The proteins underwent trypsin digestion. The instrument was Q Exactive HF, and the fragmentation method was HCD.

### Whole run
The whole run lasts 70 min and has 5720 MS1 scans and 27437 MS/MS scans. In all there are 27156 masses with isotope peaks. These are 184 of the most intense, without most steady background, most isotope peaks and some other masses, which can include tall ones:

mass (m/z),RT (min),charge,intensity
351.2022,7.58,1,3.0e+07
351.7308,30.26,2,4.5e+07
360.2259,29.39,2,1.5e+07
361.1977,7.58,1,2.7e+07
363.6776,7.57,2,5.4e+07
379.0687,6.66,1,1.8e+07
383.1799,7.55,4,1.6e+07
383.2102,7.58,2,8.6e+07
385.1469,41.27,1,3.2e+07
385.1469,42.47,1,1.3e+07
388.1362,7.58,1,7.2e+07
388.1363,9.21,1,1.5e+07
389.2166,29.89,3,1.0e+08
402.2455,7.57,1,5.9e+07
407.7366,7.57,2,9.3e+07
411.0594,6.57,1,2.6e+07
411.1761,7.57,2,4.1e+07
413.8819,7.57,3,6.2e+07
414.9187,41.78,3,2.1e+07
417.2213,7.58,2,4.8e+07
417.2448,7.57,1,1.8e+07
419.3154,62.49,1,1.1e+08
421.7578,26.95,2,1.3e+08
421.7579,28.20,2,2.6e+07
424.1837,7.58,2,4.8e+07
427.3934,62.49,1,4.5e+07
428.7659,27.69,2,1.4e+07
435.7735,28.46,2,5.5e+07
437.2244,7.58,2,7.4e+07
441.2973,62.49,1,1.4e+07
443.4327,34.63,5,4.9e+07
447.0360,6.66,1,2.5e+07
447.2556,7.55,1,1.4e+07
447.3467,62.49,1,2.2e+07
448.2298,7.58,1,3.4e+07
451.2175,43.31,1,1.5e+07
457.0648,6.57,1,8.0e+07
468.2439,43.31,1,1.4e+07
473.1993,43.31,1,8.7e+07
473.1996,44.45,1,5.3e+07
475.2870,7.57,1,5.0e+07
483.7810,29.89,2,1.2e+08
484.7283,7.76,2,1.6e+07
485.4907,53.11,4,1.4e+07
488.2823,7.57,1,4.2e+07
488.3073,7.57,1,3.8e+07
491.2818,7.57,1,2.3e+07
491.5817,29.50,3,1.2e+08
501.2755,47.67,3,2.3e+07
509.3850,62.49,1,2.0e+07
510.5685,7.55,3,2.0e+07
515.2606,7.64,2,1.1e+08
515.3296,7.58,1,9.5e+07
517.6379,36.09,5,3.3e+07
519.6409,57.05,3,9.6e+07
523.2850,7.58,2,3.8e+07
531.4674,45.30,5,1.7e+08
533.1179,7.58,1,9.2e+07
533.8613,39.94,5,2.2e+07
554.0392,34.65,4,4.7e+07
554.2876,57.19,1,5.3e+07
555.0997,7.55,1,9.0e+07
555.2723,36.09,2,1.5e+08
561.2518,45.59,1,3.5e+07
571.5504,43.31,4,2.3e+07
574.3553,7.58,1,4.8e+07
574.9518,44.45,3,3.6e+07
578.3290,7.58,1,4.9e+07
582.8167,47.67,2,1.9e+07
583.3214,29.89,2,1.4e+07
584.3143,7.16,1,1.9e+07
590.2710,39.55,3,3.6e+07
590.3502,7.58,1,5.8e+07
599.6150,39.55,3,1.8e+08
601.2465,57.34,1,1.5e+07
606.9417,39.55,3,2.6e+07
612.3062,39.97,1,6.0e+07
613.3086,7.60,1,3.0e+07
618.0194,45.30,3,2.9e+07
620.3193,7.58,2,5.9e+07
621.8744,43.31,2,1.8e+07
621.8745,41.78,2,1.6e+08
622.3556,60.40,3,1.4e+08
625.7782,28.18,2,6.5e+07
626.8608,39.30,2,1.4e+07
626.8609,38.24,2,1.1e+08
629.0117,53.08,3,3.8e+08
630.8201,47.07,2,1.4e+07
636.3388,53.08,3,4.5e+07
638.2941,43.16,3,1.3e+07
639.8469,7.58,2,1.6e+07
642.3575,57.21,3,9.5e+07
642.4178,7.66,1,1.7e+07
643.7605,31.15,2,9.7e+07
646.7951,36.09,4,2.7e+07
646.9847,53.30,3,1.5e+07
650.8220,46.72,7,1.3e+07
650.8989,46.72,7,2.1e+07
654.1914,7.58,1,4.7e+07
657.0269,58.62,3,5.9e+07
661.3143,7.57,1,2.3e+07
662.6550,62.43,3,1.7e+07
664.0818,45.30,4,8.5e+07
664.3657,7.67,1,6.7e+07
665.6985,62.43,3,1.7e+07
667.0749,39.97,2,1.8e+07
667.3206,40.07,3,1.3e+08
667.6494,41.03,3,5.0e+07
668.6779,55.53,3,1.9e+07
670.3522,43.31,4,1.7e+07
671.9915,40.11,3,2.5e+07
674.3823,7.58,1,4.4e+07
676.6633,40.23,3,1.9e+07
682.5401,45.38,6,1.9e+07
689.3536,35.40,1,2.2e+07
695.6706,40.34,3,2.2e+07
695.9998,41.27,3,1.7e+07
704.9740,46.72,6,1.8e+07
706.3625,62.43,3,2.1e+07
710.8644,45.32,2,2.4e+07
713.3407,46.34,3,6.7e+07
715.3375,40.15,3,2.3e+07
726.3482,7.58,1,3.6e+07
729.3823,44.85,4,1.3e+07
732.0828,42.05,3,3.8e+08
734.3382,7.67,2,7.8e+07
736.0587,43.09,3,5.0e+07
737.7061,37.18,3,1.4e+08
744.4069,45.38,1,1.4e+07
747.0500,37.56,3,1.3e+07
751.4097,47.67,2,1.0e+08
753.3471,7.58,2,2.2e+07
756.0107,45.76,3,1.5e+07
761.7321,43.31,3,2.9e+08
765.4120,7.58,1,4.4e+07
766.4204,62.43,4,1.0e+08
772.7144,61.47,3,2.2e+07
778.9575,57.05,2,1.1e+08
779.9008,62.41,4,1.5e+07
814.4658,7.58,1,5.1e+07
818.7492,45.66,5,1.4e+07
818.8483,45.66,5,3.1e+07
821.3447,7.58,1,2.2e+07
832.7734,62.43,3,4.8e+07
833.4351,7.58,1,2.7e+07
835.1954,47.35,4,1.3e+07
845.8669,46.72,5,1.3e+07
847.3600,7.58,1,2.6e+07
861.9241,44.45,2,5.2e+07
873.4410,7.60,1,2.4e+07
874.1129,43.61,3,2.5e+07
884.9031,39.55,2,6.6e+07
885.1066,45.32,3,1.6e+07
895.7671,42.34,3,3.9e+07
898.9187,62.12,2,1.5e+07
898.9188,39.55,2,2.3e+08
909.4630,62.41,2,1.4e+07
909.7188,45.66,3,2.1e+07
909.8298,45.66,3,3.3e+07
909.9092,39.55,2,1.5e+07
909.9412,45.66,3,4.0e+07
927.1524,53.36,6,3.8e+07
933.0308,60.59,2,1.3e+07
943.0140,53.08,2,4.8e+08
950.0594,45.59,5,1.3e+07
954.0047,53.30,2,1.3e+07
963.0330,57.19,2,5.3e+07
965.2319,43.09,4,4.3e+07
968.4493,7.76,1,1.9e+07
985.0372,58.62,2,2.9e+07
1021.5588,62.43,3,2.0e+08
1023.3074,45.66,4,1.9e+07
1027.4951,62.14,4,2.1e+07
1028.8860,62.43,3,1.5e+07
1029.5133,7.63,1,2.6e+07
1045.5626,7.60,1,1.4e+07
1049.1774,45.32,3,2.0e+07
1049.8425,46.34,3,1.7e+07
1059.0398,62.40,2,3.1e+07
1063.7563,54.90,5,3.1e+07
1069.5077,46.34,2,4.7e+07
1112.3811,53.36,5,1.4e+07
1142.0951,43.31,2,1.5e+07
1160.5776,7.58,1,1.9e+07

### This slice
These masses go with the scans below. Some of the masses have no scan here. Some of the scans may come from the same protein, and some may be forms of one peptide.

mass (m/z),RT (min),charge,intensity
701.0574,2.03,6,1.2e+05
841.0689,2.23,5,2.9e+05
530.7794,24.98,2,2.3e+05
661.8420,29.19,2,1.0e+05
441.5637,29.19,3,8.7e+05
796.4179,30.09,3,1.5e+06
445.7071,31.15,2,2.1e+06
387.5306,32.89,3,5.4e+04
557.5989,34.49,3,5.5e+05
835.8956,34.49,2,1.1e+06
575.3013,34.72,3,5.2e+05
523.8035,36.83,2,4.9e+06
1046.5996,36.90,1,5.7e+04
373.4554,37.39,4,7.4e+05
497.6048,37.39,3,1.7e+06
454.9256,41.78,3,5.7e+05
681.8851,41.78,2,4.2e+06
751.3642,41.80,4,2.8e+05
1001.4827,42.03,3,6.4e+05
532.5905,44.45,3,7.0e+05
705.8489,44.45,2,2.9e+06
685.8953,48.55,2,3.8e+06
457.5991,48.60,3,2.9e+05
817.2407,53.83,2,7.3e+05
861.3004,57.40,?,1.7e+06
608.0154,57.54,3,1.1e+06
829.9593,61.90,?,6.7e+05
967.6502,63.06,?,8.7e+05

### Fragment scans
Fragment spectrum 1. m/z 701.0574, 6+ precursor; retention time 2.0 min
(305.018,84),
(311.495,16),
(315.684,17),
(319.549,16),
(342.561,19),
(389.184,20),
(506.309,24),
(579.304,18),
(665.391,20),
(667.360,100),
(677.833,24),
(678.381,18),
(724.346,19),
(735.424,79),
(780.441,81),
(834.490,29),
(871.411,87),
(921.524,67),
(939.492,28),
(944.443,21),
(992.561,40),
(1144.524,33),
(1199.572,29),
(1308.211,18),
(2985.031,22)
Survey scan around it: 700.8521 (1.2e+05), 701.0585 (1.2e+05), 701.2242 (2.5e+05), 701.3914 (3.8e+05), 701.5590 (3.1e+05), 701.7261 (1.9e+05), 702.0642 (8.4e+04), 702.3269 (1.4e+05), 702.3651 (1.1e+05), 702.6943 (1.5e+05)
Proposed sequence: LLSHCLLVTLAAHLPAEFTPAVHASLDKFLASVSTVLTSK
Conf.: 0.60
Alternative assignments: none
Matched peaks: 667.36 [b(6)] | 735.42 [y(7)] | 780.44 [b(7)] | 834.49 [y(8)] | 921.52 [y(9)] | 992.56 [y(10)]

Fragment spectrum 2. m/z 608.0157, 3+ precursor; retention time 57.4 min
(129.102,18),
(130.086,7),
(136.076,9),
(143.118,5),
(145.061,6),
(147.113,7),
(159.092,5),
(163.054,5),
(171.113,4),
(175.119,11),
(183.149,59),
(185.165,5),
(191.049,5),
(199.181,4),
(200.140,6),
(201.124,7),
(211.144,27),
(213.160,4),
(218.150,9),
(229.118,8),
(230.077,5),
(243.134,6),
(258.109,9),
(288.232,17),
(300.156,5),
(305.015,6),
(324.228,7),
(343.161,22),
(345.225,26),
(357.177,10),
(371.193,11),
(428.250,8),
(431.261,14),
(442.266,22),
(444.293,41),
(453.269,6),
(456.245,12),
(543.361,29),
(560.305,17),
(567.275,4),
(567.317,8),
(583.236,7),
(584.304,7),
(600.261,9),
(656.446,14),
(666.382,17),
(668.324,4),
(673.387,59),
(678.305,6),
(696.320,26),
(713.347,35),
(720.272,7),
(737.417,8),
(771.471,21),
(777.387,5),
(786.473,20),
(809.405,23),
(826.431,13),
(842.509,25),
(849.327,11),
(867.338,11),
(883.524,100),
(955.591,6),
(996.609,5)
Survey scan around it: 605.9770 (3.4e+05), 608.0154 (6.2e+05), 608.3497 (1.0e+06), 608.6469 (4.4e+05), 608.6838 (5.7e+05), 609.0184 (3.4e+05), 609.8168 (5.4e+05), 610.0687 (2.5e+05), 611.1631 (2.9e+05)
Proposed sequence: IDNLQELLPILENVAK
Conf.: 0.99
Alternative assignments: none
Matched peaks: 129.10 [y(1)-H2O] | 130.09 [y(1)-NH3] | 143.12 [int VA-CO] | 147.11 [y(1)] | 171.11 [int VA] | 183.15 [int LP-CO] | 200.14 [y(2)-H2O] | 201.12 [a(2)] | 211.14 [int LP] | 218.15 [y(2)] | 229.12 [b(2)] | 230.08 [int DN] | 243.13 [int EL] | 258.11 [int QE] | 324.23 [int LLP] | 343.16 [b(3)] | 357.18 [int LEN] | 371.19 [int LQE] | 428.25 [a(4)] | 431.26 [y(4)] | 442.27 [y(8)(2+)] | 453.27 [int ELLP] | 456.25 [b(4)] | 560.31 [y(5)] | 567.28 [b(5)-NH3] | 567.32 [int PILEN] | 584.30 [b(5)] | 666.38 [int PILENV] | 673.39 [y(6)] | 696.32 [b(6)-NH3] | 713.35 [b(6)] | 786.47 [y(7)] | 809.41 [b(7)-NH3] | 826.43 [b(7)] | 883.52 [y(8)] | 996.61 [y(9)]

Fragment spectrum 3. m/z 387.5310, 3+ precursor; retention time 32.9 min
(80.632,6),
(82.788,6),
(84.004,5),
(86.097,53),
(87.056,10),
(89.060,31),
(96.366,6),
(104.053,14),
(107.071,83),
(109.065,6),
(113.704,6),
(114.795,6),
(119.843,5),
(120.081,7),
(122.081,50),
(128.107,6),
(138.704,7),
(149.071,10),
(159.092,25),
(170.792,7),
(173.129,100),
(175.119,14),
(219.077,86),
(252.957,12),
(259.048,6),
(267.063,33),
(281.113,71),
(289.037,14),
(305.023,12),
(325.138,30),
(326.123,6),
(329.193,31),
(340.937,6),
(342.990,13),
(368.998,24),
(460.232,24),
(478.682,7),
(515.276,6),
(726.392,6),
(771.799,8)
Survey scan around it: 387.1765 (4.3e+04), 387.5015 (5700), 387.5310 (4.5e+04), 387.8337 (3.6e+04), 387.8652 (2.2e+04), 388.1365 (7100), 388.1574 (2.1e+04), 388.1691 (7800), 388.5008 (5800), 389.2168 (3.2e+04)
Proposed sequence: RPFNWMGPR
Conf.: 0.75
Alternative assignments: none
Matched peaks: 87.06 [Imm-N] | 104.05 [Imm-M] | 120.08 [Imm-F] | 159.09 [Imm-W] | 175.12 [y(1)] | 329.19 [y(3)] | 460.23 [y(4)] | 515.28 [b(4)]

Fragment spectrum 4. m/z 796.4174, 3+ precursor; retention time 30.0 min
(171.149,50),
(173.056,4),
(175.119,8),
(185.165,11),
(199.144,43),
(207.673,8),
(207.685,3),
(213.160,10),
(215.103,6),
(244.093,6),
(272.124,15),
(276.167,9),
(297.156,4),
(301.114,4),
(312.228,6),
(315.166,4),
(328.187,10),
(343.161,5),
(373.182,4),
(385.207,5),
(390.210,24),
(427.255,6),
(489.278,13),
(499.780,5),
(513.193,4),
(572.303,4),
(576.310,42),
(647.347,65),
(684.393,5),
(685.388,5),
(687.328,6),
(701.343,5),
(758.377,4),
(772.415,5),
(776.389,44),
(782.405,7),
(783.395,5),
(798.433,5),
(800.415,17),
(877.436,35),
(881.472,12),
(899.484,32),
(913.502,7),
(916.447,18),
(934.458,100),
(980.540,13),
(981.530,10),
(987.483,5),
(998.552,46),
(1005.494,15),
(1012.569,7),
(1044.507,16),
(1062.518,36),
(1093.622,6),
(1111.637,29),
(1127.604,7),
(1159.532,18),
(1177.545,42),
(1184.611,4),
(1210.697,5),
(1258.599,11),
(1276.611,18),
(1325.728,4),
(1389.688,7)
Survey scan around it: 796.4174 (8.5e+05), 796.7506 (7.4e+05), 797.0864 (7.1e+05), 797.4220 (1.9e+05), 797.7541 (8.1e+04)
Proposed sequence: VVIDKENTVIVDGAGTEASVNTR
Conf.: 0.99
Alternative assignments: none
Matched peaks: 171.15 [a(2)] | 173.06 [int DG] | 175.12 [y(1)] | 185.17 [int VI-CO] | 199.14 [b(2)] | 213.16 [int VI] | 215.10 [int VD] | 244.09 [int EN] | 272.12 [int VDG] | 276.17 [y(2)] | 297.16 [int NTV-H2O] | 301.11 [int DGAG] | 312.23 [b(3)] | 315.17 [int NTV] | 328.19 [int VID] | 343.16 [int VDGA] | 373.18 [y(3)-NH3] | 385.21 [int IVDG] | 390.21 [y(3)] | 427.26 [b(4)] | 489.28 [y(4)] | 499.78 [b(9)(2+)] | 576.31 [y(5)] | 647.35 [y(6)] | 684.39 [b(6)] | 758.38 [y(7)-H2O] | 776.39 [y(7)] | 798.43 [b(7)] | 877.44 [y(8)] | 881.47 [b(8)-H2O] | 899.48 [b(8)] | 916.45 [y(9)-H2O] | 934.46 [y(9)] | 980.54 [b(9)-H2O] | 981.53 [b(9)-NH3] | 987.48 [y(10)-H2O] | 998.55 [b(9)] | 1005.49 [y(10)] | 1044.51 [y(11)-H2O] | 1062.52 [y(11)] | 1093.62 [b(10)-H2O] | 1111.64 [b(10)] | 1159.53 [y(12)-H2O] | 1177.55 [y(12)] | 1210.70 [b(11)] | 1258.60 [y(13)-H2O] | 1276.61 [y(13)] | 1325.73 [b(12)] | 1389.69 [y(14)]

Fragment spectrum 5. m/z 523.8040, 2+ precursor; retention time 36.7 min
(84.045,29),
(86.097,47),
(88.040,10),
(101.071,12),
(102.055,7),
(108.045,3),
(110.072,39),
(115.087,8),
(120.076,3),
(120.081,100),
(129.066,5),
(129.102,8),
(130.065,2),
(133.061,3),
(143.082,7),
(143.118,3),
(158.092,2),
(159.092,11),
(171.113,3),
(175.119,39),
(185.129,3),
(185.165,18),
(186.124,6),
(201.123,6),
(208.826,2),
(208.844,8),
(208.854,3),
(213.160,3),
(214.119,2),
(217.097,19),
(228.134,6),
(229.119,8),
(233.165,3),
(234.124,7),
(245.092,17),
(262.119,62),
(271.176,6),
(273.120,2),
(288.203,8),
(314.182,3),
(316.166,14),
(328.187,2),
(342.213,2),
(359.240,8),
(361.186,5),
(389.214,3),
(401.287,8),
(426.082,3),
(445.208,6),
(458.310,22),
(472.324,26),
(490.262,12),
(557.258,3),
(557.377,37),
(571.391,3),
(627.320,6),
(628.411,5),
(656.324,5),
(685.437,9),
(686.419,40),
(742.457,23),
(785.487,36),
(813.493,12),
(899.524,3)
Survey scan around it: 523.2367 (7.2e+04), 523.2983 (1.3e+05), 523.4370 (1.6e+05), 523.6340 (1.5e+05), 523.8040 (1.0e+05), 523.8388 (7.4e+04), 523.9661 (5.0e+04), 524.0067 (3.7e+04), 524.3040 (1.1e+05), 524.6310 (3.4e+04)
Proposed sequence: FNVEVVAIR
Conf.: 0.99
Alternative assignments: none
Matched peaks: 84.05 [Imm-E-H2O] | 86.10 [Imm-L/I] | 102.06 [Imm-E] | 120.08 [Imm-F] | 143.12 [int VA-CO] | 158.09 [y(1)-NH3] | 171.11 [int VA] | 175.12 [y(1)] | 185.13 [int AI] | 186.12 [int NV-CO] | 201.12 [int VE-CO] | 214.12 [int NV] | 229.12 [int VE] | 234.12 [a(2)] | 245.09 [b(2)-NH3] | 262.12 [b(2)] | 271.18 [y(2)-NH3] | 288.20 [y(2)] | 328.19 [int VEV] | 342.21 [y(3)-NH3] | 359.24 [y(3)] | 361.19 [b(3)] | 458.31 [y(4)] | 557.38 [y(5)] | 686.42 [y(6)] | 785.49 [y(7)] | 899.52 [y(8)]

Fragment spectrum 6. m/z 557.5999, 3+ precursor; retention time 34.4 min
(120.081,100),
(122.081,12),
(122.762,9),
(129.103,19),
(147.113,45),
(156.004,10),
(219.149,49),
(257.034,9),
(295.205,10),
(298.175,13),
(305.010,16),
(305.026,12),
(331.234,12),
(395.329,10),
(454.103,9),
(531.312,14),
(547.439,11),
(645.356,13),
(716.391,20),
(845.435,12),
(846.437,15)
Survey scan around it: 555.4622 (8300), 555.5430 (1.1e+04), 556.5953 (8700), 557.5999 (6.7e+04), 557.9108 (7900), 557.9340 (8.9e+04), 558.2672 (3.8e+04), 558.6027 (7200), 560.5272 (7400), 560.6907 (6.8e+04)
Proposed sequence: VFFCNSGAEANEAALK
Conf.: 0.90
Alternative assignments: none
Matched peaks: 120.08 [Imm-F] | 129.10 [y(1)-H2O] | 147.11 [y(1)] | 219.15 [a(2)] | 331.23 [y(3)] | 531.31 [y(5)] | 645.36 [y(6)] | 716.39 [y(7)] | 845.44 [y(8)]

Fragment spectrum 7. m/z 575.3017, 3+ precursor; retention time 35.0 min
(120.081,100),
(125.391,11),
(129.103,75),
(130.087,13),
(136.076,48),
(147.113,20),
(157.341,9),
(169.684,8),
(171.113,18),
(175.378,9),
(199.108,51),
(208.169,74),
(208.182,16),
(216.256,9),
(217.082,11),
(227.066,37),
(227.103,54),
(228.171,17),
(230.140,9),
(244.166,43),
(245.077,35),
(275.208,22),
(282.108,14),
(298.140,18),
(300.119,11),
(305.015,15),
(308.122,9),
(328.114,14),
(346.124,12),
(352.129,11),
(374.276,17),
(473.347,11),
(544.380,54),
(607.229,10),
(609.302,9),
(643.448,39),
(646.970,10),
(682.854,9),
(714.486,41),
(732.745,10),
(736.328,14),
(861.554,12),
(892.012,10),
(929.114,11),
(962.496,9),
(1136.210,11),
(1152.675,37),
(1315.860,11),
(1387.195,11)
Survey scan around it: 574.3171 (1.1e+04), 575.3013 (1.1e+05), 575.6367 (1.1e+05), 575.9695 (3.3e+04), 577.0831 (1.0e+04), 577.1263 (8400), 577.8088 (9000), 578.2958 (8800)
Proposed sequence: EDTPEAGYFAVAVVKK
Conf.: 0.99
Alternative assignments: none
Matched peaks: 120.08 [Imm-F] | 129.10 [y(1)-H2O] | 130.09 [y(1)-NH3] | 136.08 [Imm-Y] | 147.11 [y(1)] | 171.11 [int AV] | 199.11 [int TP] | 217.08 [a(2)] | 227.07 [b(2)-H2O] | 227.10 [int PE] | 228.17 [int VK] | 245.08 [b(2)] | 275.21 [y(2)] | 298.14 [int PEA] | 328.11 [b(3)-H2O] | 346.12 [b(3)] | 374.28 [y(3)] | 473.35 [y(4)] | 544.38 [y(5)] | 643.45 [y(6)] | 714.49 [y(7)] | 861.55 [y(8)] | 1152.68 [y(11)]

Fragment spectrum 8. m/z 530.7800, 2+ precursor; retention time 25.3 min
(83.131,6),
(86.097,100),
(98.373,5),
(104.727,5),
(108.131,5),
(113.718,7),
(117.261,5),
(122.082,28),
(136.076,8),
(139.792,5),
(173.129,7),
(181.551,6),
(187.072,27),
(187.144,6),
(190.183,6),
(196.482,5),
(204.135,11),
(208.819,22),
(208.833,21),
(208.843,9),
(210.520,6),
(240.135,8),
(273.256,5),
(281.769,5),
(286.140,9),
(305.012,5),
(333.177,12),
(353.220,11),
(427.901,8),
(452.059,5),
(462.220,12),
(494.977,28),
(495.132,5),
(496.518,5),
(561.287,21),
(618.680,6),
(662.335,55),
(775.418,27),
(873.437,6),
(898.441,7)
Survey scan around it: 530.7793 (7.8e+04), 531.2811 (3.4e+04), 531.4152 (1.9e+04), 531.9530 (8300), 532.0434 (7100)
Proposed sequence: EGVITVEEGK
Conf.: 0.99
Alternative assignments: none
Matched peaks: 86.10 [Imm-L/I] | 187.07 [b(2)] | 204.14 [y(2)] | 286.14 [b(3)] | 333.18 [y(3)] | 462.22 [y(4)] | 561.29 [y(5)] | 662.34 [y(6)] | 775.42 [y(7)]

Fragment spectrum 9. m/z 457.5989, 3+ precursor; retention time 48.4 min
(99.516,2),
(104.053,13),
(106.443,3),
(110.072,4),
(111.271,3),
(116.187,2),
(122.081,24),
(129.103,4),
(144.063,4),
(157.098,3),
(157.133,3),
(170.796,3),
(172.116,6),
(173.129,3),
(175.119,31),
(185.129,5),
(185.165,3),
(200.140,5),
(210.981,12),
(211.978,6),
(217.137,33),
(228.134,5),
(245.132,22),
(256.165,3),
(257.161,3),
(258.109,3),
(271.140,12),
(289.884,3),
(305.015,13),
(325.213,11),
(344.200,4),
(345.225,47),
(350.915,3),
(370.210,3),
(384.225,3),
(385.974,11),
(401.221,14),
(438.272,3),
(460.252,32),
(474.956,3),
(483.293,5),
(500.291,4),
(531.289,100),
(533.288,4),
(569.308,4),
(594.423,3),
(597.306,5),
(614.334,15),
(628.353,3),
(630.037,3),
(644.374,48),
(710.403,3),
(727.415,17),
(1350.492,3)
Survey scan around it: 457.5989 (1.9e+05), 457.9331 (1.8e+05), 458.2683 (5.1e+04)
Proposed sequence: MLVGVNILADAVR
Conf.: 0.99
Alternative assignments: none
Matched peaks: 104.05 [Imm-M] | 129.10 [int VG-CO] | 157.10 [int VG] | 157.13 [int LA-CO] | 175.12 [y(1)] | 185.13 [int LA] | 200.14 [int NI-CO] | 217.14 [a(2)] | 228.13 [int NI] | 245.13 [b(2)] | 256.17 [int VGV] | 257.16 [y(2)-NH3] | 258.11 [int ADA] | 271.14 [int GVN] | 344.20 [b(3)] | 345.23 [y(3)] | 370.21 [int VGVN] | 384.23 [int GVNI] | 401.22 [b(4)] | 460.25 [y(4)] | 500.29 [b(5)] | 531.29 [y(5)] | 597.31 [b(6)-NH3] | 614.33 [b(6)] | 644.37 [y(6)] | 727.42 [b(7)]

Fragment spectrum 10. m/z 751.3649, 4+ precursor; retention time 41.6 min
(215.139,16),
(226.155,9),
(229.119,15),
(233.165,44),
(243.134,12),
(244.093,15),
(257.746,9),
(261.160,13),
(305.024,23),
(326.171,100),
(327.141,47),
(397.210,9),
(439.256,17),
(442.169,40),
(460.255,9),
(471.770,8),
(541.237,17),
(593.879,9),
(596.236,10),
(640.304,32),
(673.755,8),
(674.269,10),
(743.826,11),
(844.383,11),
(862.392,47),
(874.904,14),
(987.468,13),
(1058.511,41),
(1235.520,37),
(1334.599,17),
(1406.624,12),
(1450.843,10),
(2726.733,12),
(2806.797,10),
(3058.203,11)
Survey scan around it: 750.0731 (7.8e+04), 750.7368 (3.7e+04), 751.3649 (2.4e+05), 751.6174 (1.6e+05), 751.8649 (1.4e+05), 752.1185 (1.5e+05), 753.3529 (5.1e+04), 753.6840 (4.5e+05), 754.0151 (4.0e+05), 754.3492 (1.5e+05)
Proposed sequence: FLAETDQGPVPVEITAVEDDHVVVDGNH
Conf.: 0.90
Alternative assignments: none
Matched peaks: 215.14 [int IT] | 229.12 [int VE] | 233.17 [a(2)] | 243.13 [int EI] | 244.09 [int DQ] | 261.16 [b(2)] | 326.17 [int PVE] | 327.14 [y(3)] | 439.26 [int PVEI] | 442.17 [y(4)] | 541.24 [y(5)] | 640.30 [y(6)] | 844.38 [b(8)-H2O] | 862.39 [b(8)] | 874.90 [y(16)(2+)] | 1058.51 [b(10)] | 1235.52 [y(11)] | 1334.60 [y(12)]

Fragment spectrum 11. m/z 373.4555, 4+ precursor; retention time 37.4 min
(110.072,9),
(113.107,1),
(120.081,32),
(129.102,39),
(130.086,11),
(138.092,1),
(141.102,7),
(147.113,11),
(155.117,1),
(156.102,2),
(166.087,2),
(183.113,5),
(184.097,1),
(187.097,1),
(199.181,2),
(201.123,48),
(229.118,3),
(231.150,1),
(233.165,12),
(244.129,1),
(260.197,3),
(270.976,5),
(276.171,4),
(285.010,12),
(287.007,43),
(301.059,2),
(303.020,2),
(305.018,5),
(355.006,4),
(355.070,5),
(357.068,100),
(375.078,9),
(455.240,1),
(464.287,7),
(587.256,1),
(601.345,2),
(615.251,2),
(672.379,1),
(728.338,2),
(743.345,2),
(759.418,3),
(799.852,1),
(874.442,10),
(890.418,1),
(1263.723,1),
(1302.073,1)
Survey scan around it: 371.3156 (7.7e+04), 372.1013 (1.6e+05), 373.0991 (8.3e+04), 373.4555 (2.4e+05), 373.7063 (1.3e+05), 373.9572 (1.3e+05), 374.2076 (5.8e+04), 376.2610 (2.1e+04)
Proposed sequence: DLLFKDSAHGFLK
Conf.: 0.99
Alternative assignments: none
Matched peaks: 110.07 [Imm-H] | 120.08 [Imm-F] | 129.10 [y(1)-H2O] | 130.09 [y(1)-NH3] | 147.11 [y(1)] | 229.12 [b(2)] | 260.20 [y(2)] | 455.24 [int HGFL] | 464.29 [y(4)] | 601.35 [y(5)] | 672.38 [y(6)] | 759.42 [y(7)] | 874.44 [y(8)]

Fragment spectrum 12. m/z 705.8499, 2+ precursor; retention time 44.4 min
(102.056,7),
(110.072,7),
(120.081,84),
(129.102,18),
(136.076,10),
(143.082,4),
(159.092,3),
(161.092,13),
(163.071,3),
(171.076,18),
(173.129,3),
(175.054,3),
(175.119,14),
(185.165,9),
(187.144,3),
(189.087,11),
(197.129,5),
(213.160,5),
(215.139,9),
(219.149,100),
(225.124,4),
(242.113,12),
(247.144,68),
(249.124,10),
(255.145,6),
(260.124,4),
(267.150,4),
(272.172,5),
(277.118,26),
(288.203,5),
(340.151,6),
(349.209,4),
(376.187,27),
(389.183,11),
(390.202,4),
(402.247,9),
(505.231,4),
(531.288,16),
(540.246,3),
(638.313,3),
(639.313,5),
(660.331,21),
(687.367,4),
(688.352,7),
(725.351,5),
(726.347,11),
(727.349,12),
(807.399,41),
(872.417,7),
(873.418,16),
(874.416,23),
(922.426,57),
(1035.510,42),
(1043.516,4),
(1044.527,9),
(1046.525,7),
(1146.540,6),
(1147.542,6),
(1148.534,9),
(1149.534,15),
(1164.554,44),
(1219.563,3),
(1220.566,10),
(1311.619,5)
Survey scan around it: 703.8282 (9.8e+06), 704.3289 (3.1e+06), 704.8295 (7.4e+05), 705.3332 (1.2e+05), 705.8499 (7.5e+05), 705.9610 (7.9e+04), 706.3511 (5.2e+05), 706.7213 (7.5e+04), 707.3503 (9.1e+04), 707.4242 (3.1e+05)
Proposed sequence: VFELDFEENLR
Conf.: 0.99
Alternative assignments: none
Matched peaks: 102.06 [Imm-E] | 120.08 [Imm-F] | 175.12 [y(1)] | 219.15 [a(2)] | 247.14 [b(2)] | 249.12 [int FE-CO] | 277.12 [int FE] | 288.20 [y(2)] | 376.19 [b(3)] | 390.20 [int FEL] | 402.25 [y(3)] | 505.23 [int FELD] | 531.29 [y(4)] | 660.33 [y(5)] | 807.40 [y(6)] | 922.43 [y(7)] | 1035.51 [y(8)] | 1146.54 [y(9)-H2O] | 1147.54 [y(9)-H2O 13C] | 1164.55 [y(9)] | 1219.56 [b(10)-NH3] | 1311.62 [y(10)]

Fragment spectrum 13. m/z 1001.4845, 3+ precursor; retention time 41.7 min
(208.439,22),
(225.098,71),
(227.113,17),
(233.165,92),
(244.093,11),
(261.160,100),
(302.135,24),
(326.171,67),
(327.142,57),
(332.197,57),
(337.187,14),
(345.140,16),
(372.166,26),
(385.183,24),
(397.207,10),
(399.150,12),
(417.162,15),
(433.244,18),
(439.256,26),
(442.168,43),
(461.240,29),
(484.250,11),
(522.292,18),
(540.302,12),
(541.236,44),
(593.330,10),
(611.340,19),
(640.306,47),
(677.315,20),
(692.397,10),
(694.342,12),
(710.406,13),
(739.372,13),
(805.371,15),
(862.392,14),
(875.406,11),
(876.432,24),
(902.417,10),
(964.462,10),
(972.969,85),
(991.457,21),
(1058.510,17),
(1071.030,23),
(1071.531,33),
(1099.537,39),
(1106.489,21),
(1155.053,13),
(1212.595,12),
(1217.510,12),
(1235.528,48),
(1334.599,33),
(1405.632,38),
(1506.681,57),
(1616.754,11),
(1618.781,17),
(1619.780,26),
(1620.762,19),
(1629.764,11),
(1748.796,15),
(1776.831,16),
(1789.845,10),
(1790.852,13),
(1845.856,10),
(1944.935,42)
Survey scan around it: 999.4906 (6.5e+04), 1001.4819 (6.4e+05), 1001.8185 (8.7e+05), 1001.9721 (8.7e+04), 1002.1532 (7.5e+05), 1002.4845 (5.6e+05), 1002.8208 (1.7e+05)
The same neutral mass as scan 10, in a different charge state and at about the same time. The peaks in common include scan 10's b(8), b(10), y(3), y(4), y(5), y(6), y(11) and y(12).
Proposed sequence: FLAETDQGPVPVEITAVEDDHVVVDGNH
Conf.: 0.99
Alternative assignments: none
Matched peaks: 233.17 [a(2)] | 244.09 [int DQ] | 261.16 [b(2)] | 302.14 [int AET] | 326.17 [int PVE] | 327.14 [y(3)] | 332.20 [b(3)] | 345.14 [int TDQ] | 417.16 [int AETD] | 433.24 [a(4)] | 439.26 [int PVEI] | 442.17 [y(4)] | 461.24 [b(4)] | 522.29 [int PVPVE] | 540.30 [int PVEIT] | 541.24 [y(5)] | 611.34 [int PVEITA] | 640.31 [y(6)] | 677.32 [b(6)] | 739.37 [y(7)] | 805.37 [b(7)] | 862.39 [b(8)] | 876.43 [y(8)] | 964.46 [y(18)-NH3(2+)] | 972.97 [y(18)(2+)] | 991.46 [y(9)] | 1058.51 [b(10)] | 1071.03 [y(20)(2+)] | 1071.53 [y(20)(2+) 13C] | 1099.54 [y(21)(2+)] | 1106.49 [y(10)] | 1155.05 [y(22)-NH3(2+)] | 1217.51 [y(11)-H2O] | 1235.53 [y(11)] | 1334.60 [y(12)] | 1405.63 [y(13)] | 1506.68 [y(14)] | 1619.78 [y(15)] | 1748.80 [y(16)] | 1944.94 [y(18)]

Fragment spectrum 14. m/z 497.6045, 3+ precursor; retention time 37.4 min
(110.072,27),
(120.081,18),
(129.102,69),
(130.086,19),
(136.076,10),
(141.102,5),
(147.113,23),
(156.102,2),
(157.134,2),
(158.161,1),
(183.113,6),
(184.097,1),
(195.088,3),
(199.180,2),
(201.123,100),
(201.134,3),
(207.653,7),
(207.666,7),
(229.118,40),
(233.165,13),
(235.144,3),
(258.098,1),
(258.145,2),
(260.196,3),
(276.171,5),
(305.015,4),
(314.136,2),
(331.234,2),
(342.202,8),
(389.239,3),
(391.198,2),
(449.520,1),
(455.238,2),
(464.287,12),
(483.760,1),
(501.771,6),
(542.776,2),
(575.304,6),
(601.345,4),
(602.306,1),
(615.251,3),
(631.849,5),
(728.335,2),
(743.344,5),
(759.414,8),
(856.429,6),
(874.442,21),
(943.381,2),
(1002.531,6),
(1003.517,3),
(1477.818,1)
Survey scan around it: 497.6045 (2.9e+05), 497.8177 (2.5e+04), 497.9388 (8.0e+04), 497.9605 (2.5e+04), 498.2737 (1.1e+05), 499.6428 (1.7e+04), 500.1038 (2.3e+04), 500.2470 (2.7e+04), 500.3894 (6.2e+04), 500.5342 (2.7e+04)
The same neutral mass as scan 11, in a different charge state and at about the same time. Shared peaks include that scan's b(2), y(1), y(2), y(4), y(5), y(7) and y(8).
Proposed sequence: DLLFKDSAHGFLK
Conf.: 0.99
Alternative assignments: none
Matched peaks: 110.07 [Imm-H] | 120.08 [Imm-F] | 129.10 [y(1)-H2O] | 130.09 [y(1)-NH3] | 147.11 [y(1)] | 195.09 [int HG] | 201.12 [a(2)] | 229.12 [b(2)] | 260.20 [y(2)] | 276.17 [int FK] | 342.20 [b(3)] | 391.20 [int FKD] | 455.24 [int HGFL] | 464.29 [y(4)] | 501.77 [y(9)(2+)] | 542.78 [b(10)(2+)] | 575.30 [y(10)(2+)] | 601.35 [y(5)] | 631.85 [y(11)(2+)] | 759.41 [y(7)] | 856.43 [y(8)-H2O] | 874.44 [y(8)] | 1002.53 [y(9)]

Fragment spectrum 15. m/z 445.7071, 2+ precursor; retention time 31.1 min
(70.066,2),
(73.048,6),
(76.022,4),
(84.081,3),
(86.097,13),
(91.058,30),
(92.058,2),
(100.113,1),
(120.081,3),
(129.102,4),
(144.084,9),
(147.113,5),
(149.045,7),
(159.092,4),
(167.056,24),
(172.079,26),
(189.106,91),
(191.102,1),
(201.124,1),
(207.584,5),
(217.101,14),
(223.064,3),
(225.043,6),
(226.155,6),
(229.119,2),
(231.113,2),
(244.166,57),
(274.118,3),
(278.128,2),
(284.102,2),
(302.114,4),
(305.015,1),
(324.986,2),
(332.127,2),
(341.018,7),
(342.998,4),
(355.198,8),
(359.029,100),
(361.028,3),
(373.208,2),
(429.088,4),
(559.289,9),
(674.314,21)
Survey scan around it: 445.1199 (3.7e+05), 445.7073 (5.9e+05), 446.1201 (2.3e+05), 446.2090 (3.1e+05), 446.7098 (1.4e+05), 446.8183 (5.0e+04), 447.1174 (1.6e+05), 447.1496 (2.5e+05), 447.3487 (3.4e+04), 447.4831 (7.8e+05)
Proposed sequence: CLDWEPK
Conf.: 0.99
Alternative assignments: none
Matched peaks: 70.07 [Imm-P] | 76.02 [a(1)] | 84.08 [Imm-K-NH3] | 86.10 [Imm-L/I] | 129.10 [y(1)-H2O] | 147.11 [y(1)] | 159.09 [Imm-W] | 189.11 [a(2)] | 201.12 [int LD-CO] | 217.10 [b(2)] | 226.16 [y(2)-H2O] | 229.12 [int LD] | 244.17 [y(2)] | 274.12 [int DW-CO] | 302.11 [int DW] | 332.13 [b(3)] | 355.20 [y(3)-H2O] | 373.21 [y(3)] | 559.29 [y(4)] | 674.31 [y(5)]

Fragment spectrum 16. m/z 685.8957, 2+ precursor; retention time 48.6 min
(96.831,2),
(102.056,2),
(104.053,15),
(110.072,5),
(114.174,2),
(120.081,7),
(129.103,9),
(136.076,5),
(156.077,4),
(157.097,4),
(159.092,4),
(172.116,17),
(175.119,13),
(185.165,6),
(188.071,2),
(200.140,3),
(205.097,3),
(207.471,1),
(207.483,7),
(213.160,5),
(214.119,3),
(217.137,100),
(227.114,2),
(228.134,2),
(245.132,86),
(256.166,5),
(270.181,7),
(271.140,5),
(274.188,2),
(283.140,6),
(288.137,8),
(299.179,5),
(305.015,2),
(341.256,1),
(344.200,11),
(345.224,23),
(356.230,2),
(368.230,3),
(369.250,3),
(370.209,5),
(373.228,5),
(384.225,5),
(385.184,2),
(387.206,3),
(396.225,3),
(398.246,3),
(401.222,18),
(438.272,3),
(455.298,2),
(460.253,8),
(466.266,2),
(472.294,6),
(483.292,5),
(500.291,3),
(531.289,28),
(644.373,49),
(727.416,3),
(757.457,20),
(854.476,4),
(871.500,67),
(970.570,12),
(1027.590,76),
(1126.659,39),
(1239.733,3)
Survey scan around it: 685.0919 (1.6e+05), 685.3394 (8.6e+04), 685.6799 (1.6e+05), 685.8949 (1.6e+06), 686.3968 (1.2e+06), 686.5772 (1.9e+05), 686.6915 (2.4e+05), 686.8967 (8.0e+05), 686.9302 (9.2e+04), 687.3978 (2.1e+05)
Same neutral mass as scan 9, at another charge and at about the same time. Shared peaks include scan 9's b(4), b(5), b(7), y(1), y(3), y(4), y(5) and y(6).
Proposed sequence: MLVGVNILADAVR
Conf.: 0.99
Alternative assignments: none
Matched peaks: 104.05 [Imm-M] | 129.10 [int VG-CO] | 157.10 [int VG] | 175.12 [y(1)] | 185.17 [int LV-CO] | 200.14 [int NI-CO] | 213.16 [int LV] | 214.12 [int VN] | 217.14 [a(2)] | 228.13 [int NI] | 245.13 [b(2)] | 256.17 [int VGV] | 270.18 [int LVG] | 271.14 [int GVN] | 274.19 [y(2)] | 344.20 [b(3)] | 345.22 [y(3)] | 369.25 [int LVGV] | 370.21 [int VGVN] | 373.23 [a(4)] | 384.23 [int GVNI] | 401.22 [b(4)] | 460.25 [y(4)] | 472.29 [a(5)] | 500.29 [b(5)] | 531.29 [y(5)] | 644.37 [y(6)] | 727.42 [b(7)] | 757.46 [y(7)] | 854.48 [y(8)-NH3] | 871.50 [y(8)] | 970.57 [y(9)] | 1027.59 [y(10)] | 1126.66 [y(11)] | 1239.73 [y(12)]

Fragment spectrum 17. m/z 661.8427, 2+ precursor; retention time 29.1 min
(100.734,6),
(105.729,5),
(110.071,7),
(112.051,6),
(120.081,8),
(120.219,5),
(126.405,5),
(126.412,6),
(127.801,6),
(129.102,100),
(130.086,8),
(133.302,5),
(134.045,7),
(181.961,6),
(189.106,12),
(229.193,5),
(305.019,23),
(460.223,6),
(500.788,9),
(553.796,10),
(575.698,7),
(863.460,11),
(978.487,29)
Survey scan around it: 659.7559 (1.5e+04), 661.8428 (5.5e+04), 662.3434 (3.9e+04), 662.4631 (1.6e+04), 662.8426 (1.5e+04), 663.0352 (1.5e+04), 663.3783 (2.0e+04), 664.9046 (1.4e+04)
Proposed sequence: CLKDGAGDVAFVK
Conf.: 0.90
Alternative assignments: none
Matched peaks: 120.08 [Imm-F] | 129.10 [y(1)-H2O] | 130.09 [y(1)-NH3] | 189.11 [a(2)] | 460.22 [b(4)] | 553.80 [y(11)(2+)] | 863.46 [y(9)] | 978.49 [y(10)]

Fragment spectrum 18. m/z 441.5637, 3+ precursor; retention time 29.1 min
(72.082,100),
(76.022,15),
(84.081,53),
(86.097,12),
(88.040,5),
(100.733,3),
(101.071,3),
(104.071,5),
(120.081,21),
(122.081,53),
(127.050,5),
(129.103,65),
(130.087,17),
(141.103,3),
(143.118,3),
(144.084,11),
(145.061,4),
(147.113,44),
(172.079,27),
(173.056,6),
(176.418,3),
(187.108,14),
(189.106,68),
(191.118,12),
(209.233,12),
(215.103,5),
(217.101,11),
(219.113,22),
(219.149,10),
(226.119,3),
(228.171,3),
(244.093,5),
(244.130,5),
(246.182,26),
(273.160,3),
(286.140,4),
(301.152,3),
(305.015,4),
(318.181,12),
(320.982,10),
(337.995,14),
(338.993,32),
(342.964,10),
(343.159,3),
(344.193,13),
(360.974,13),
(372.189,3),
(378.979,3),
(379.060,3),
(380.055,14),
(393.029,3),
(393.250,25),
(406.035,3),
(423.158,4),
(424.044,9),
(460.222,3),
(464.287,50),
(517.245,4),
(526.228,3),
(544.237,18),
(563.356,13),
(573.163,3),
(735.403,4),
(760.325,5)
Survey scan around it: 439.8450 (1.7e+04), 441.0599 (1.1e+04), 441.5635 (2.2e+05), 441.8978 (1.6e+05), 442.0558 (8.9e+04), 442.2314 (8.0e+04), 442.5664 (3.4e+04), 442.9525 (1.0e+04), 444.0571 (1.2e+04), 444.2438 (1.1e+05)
Proposed sequence: CLKDGAGDVAFVK
Conf.: 0.99
Alternative assignments: none
Matched peaks: 72.08 [Imm-V] | 76.02 [a(1)] | 84.08 [Imm-K-NH3] | 86.10 [Imm-L/I] | 88.04 [Imm-D] | 120.08 [Imm-F] | 129.10 [y(1)-H2O] | 130.09 [y(1)-NH3] | 145.06 [int DG-CO] | 147.11 [y(1)] | 173.06 [int DG] | 187.11 [int DV-CO] | 189.11 [a(2)] | 191.12 [int AF-CO] | 215.10 [int DV] | 217.10 [b(2)] | 219.11 [int AF] | 228.17 [y(2)-H2O] | 244.09 [int DGA] | 244.13 [int KD] | 246.18 [y(2)] | 286.14 [int DVA] | 301.15 [int KDG] | 318.18 [int VAF] | 343.16 [int AGDV] | 372.19 [int KDGA] | 393.25 [y(3)] | 460.22 [b(4)] | 464.29 [y(4)] | 517.25 [b(5)] | 563.36 [y(5)] | 735.40 [y(7)] | 760.33 [b(8)]

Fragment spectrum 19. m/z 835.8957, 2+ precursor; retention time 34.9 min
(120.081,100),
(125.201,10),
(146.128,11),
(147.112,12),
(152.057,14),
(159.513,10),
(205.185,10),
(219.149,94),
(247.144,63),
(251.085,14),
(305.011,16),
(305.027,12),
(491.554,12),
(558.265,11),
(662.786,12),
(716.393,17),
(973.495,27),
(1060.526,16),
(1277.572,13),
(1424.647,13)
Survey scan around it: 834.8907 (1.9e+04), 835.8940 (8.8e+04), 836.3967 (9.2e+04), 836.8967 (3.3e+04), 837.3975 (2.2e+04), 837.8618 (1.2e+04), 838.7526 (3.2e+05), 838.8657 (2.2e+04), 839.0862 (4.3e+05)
Proposed sequence: VFFCNSGAEANEAALK
Conf.: 0.90
Alternative assignments: none
Matched peaks: 120.08 [Imm-F] | 147.11 [y(1)] | 219.15 [a(2)] | 247.14 [b(2)] | 251.09 [int FC] | 716.39 [y(7)] | 973.50 [y(10)] | 1060.53 [y(11)] | 1277.57 [y(13)] | 1424.65 [y(14)]

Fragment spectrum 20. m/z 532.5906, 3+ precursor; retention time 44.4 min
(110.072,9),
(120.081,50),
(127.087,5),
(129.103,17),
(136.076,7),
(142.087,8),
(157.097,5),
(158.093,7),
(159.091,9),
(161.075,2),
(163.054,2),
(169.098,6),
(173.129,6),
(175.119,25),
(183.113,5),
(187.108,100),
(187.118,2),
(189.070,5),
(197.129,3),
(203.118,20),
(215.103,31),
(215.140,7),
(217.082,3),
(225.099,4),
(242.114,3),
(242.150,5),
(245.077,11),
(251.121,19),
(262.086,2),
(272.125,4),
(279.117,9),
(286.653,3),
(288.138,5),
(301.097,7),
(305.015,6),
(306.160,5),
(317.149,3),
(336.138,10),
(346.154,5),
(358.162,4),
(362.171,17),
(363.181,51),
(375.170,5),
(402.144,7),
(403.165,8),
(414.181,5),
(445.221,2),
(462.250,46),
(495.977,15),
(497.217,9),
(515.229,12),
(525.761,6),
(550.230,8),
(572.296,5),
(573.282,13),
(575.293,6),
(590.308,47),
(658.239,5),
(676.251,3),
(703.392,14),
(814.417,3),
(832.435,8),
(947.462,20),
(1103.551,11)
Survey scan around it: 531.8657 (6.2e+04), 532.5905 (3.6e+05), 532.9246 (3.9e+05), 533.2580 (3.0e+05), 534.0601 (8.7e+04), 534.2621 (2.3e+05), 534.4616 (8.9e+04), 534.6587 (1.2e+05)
Proposed sequence: DVFMGVDELQVGMR
Conf.: 0.99
Alternative assignments: none
Matched peaks: 120.08 [Imm-F] | 129.10 [int GV-CO] | 157.10 [int GV] | 158.09 [y(1)-NH3] | 161.08 [int MG-CO] | 175.12 [y(1)] | 187.11 [a(2)] | 189.07 [int MG] | 215.10 [b(2)] | 217.08 [int DE-CO] | 242.15 [int LQ] | 245.08 [int DE] | 251.12 [int FM-CO] | 272.13 [int GVD] | 279.12 [int FM] | 288.14 [int MGV] | 306.16 [y(2)] | 336.14 [int FMG] | 346.15 [y(3)-NH3] | 358.16 [int DEL] | 362.17 [b(3)] | 363.18 [y(3)] | 403.17 [int MGVD] | 445.22 [y(4)-NH3] | 462.25 [y(4)] | 550.23 [b(5)] | 573.28 [y(5)-NH3] | 590.31 [y(5)] | 703.39 [y(6)] | 814.42 [y(7)-H2O] | 832.44 [y(7)] | 947.46 [y(8)] | 1103.55 [y(10)]

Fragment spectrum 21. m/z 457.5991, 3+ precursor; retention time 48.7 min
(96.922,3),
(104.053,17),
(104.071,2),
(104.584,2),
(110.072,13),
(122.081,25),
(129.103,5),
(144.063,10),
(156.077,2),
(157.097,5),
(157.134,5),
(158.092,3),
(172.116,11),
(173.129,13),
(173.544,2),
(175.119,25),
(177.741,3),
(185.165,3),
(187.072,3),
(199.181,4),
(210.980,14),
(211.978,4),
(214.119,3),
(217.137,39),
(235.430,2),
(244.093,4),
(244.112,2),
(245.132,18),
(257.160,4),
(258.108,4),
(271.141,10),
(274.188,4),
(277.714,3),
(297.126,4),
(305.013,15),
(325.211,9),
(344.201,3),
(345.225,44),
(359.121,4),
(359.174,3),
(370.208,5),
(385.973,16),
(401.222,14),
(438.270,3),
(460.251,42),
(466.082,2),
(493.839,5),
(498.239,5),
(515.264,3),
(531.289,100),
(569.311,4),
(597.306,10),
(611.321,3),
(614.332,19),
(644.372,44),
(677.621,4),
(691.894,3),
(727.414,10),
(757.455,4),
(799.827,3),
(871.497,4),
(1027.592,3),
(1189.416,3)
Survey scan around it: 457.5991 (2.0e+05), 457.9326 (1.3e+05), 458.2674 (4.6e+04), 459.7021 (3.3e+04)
Same precursor as scan 9 and at about the same time. Recurring here: scan 9's b(4), b(6), b(7), y(1), y(3), y(4), y(5) and y(6).
Proposed sequence: MLVGVNILADAVR
Conf.: 0.99
Alternative assignments: none
Matched peaks: 104.05 [Imm-M] | 129.10 [int VG-CO] | 157.10 [int VG] | 158.09 [y(1)-NH3] | 175.12 [y(1)] | 187.07 [int AD] | 214.12 [int VN] | 217.14 [a(2)] | 245.13 [b(2)] | 257.16 [y(2)-NH3] | 258.11 [int ADA] | 271.14 [int GVN] | 274.19 [y(2)] | 344.20 [b(3)] | 345.23 [y(3)] | 370.21 [int VGVN] | 401.22 [b(4)] | 460.25 [y(4)] | 531.29 [y(5)] | 597.31 [b(6)-NH3] | 614.33 [b(6)] | 644.37 [y(6)] | 727.41 [b(7)] | 757.46 [y(7)] | 871.50 [y(8)] | 1027.59 [y(10)]

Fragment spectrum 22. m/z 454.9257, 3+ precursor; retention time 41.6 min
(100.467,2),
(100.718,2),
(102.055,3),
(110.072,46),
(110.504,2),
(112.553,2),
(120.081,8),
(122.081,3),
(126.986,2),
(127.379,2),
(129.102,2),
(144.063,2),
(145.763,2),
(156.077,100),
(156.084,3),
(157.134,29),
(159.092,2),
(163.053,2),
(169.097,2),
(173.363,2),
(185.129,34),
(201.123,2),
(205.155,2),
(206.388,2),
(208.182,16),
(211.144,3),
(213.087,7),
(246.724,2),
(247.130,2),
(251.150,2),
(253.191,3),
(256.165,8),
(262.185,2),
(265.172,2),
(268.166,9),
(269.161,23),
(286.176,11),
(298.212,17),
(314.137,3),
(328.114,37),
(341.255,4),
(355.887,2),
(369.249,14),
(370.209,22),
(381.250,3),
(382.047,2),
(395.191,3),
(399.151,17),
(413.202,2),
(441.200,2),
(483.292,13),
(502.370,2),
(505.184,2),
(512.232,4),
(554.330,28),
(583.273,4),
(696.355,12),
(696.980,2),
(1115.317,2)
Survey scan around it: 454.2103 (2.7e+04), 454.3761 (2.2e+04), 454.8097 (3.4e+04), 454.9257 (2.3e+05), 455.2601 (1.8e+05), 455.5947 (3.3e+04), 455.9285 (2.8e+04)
Proposed sequence: IAIAPDDIAITLH
Conf.: 0.99
Alternative assignments: none
Matched peaks: 110.07 [Imm-H] | 156.08 [y(1)] | 157.13 [a(2)] | 169.10 [int AP] | 185.13 [b(2)] | 213.09 [int PD] | 251.15 [y(2)-H2O] | 256.17 [int AIA] | 268.17 [int AIT-H2O] | 269.16 [y(2)] | 286.18 [int AIT] | 298.21 [b(3)] | 328.11 [int PDD] | 341.26 [a(4)] | 369.25 [b(4)] | 370.21 [y(3)] | 399.15 [int APDD] | 441.20 [int PDDI] | 483.29 [y(4)] | 512.23 [int PDDIA] | 554.33 [y(5)] | 696.36 [b(7)]

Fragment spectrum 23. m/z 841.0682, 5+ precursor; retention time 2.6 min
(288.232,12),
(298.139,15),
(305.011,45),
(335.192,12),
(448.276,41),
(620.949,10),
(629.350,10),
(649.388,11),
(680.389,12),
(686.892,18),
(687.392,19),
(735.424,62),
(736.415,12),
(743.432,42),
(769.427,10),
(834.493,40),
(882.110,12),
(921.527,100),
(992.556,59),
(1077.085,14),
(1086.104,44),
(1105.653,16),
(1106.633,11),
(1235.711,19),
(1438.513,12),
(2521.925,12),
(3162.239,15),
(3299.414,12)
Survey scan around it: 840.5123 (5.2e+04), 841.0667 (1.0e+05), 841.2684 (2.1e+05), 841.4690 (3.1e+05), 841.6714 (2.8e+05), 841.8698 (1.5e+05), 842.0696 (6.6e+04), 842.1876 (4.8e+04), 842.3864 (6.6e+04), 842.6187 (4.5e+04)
Proposed sequence: LLSHCLLVTLAAHLPAEFTPAVHASLDKFLASVSTVLTSK
Conf.: 0.90
Alternative assignments: none
Matched peaks: 298.14 [int PAE] | 335.19 [y(3)] | 448.28 [y(4)] | 686.89 [b(13)(2+)] | 687.39 [b(13)(2+) 13C] | 735.42 [y(7)] | 743.43 [b(14)(2+)] | 834.49 [y(8)] | 921.53 [y(9)] | 992.56 [y(10)] | 1086.10 [y(21)(2+)] | 1105.65 [y(11)] | 1235.71 [b(12)]

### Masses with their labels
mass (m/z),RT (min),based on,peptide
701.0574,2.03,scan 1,LLSHCLLVTLAAHLPAEFTPAVHASLDKFLASVSTVLTSK (uncertain)
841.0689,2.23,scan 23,LLSHCLLVTLAAHLPAEFTPAVHASLDKFLASVSTVLTSK
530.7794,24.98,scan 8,EGVITVEEGK
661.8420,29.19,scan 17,CLKDGAGDVAFVK
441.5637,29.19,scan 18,CLKDGAGDVAFVK
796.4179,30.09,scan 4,VVIDKENTVIVDGAGTEASVNTR
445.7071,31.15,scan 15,CLDWEPK
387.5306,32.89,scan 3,RPFNWMGPR (uncertain)
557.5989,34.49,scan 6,VFFCNSGAEANEAALK
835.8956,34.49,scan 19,VFFCNSGAEANEAALK
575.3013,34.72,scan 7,EDTPEAGYFAVAVVKK
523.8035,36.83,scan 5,FNVEVVAIR
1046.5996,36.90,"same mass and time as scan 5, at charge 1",FNVEVVAIR
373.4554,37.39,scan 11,DLLFKDSAHGFLK
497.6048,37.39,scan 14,DLLFKDSAHGFLK
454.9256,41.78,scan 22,IAIAPDDIAITLH
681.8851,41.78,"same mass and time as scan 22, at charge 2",IAIAPDDIAITLH
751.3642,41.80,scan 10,FLAETDQGPVPVEITAVEDDHVVVDGNH
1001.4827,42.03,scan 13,FLAETDQGPVPVEITAVEDDHVVVDGNH
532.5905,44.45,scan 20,DVFMGVDELQVGMR
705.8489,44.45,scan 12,VFELDFEENLR
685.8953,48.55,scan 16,MLVGVNILADAVR
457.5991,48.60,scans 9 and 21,MLVGVNILADAVR
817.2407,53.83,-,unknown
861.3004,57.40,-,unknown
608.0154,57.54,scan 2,IDNLQELLPILENVAK
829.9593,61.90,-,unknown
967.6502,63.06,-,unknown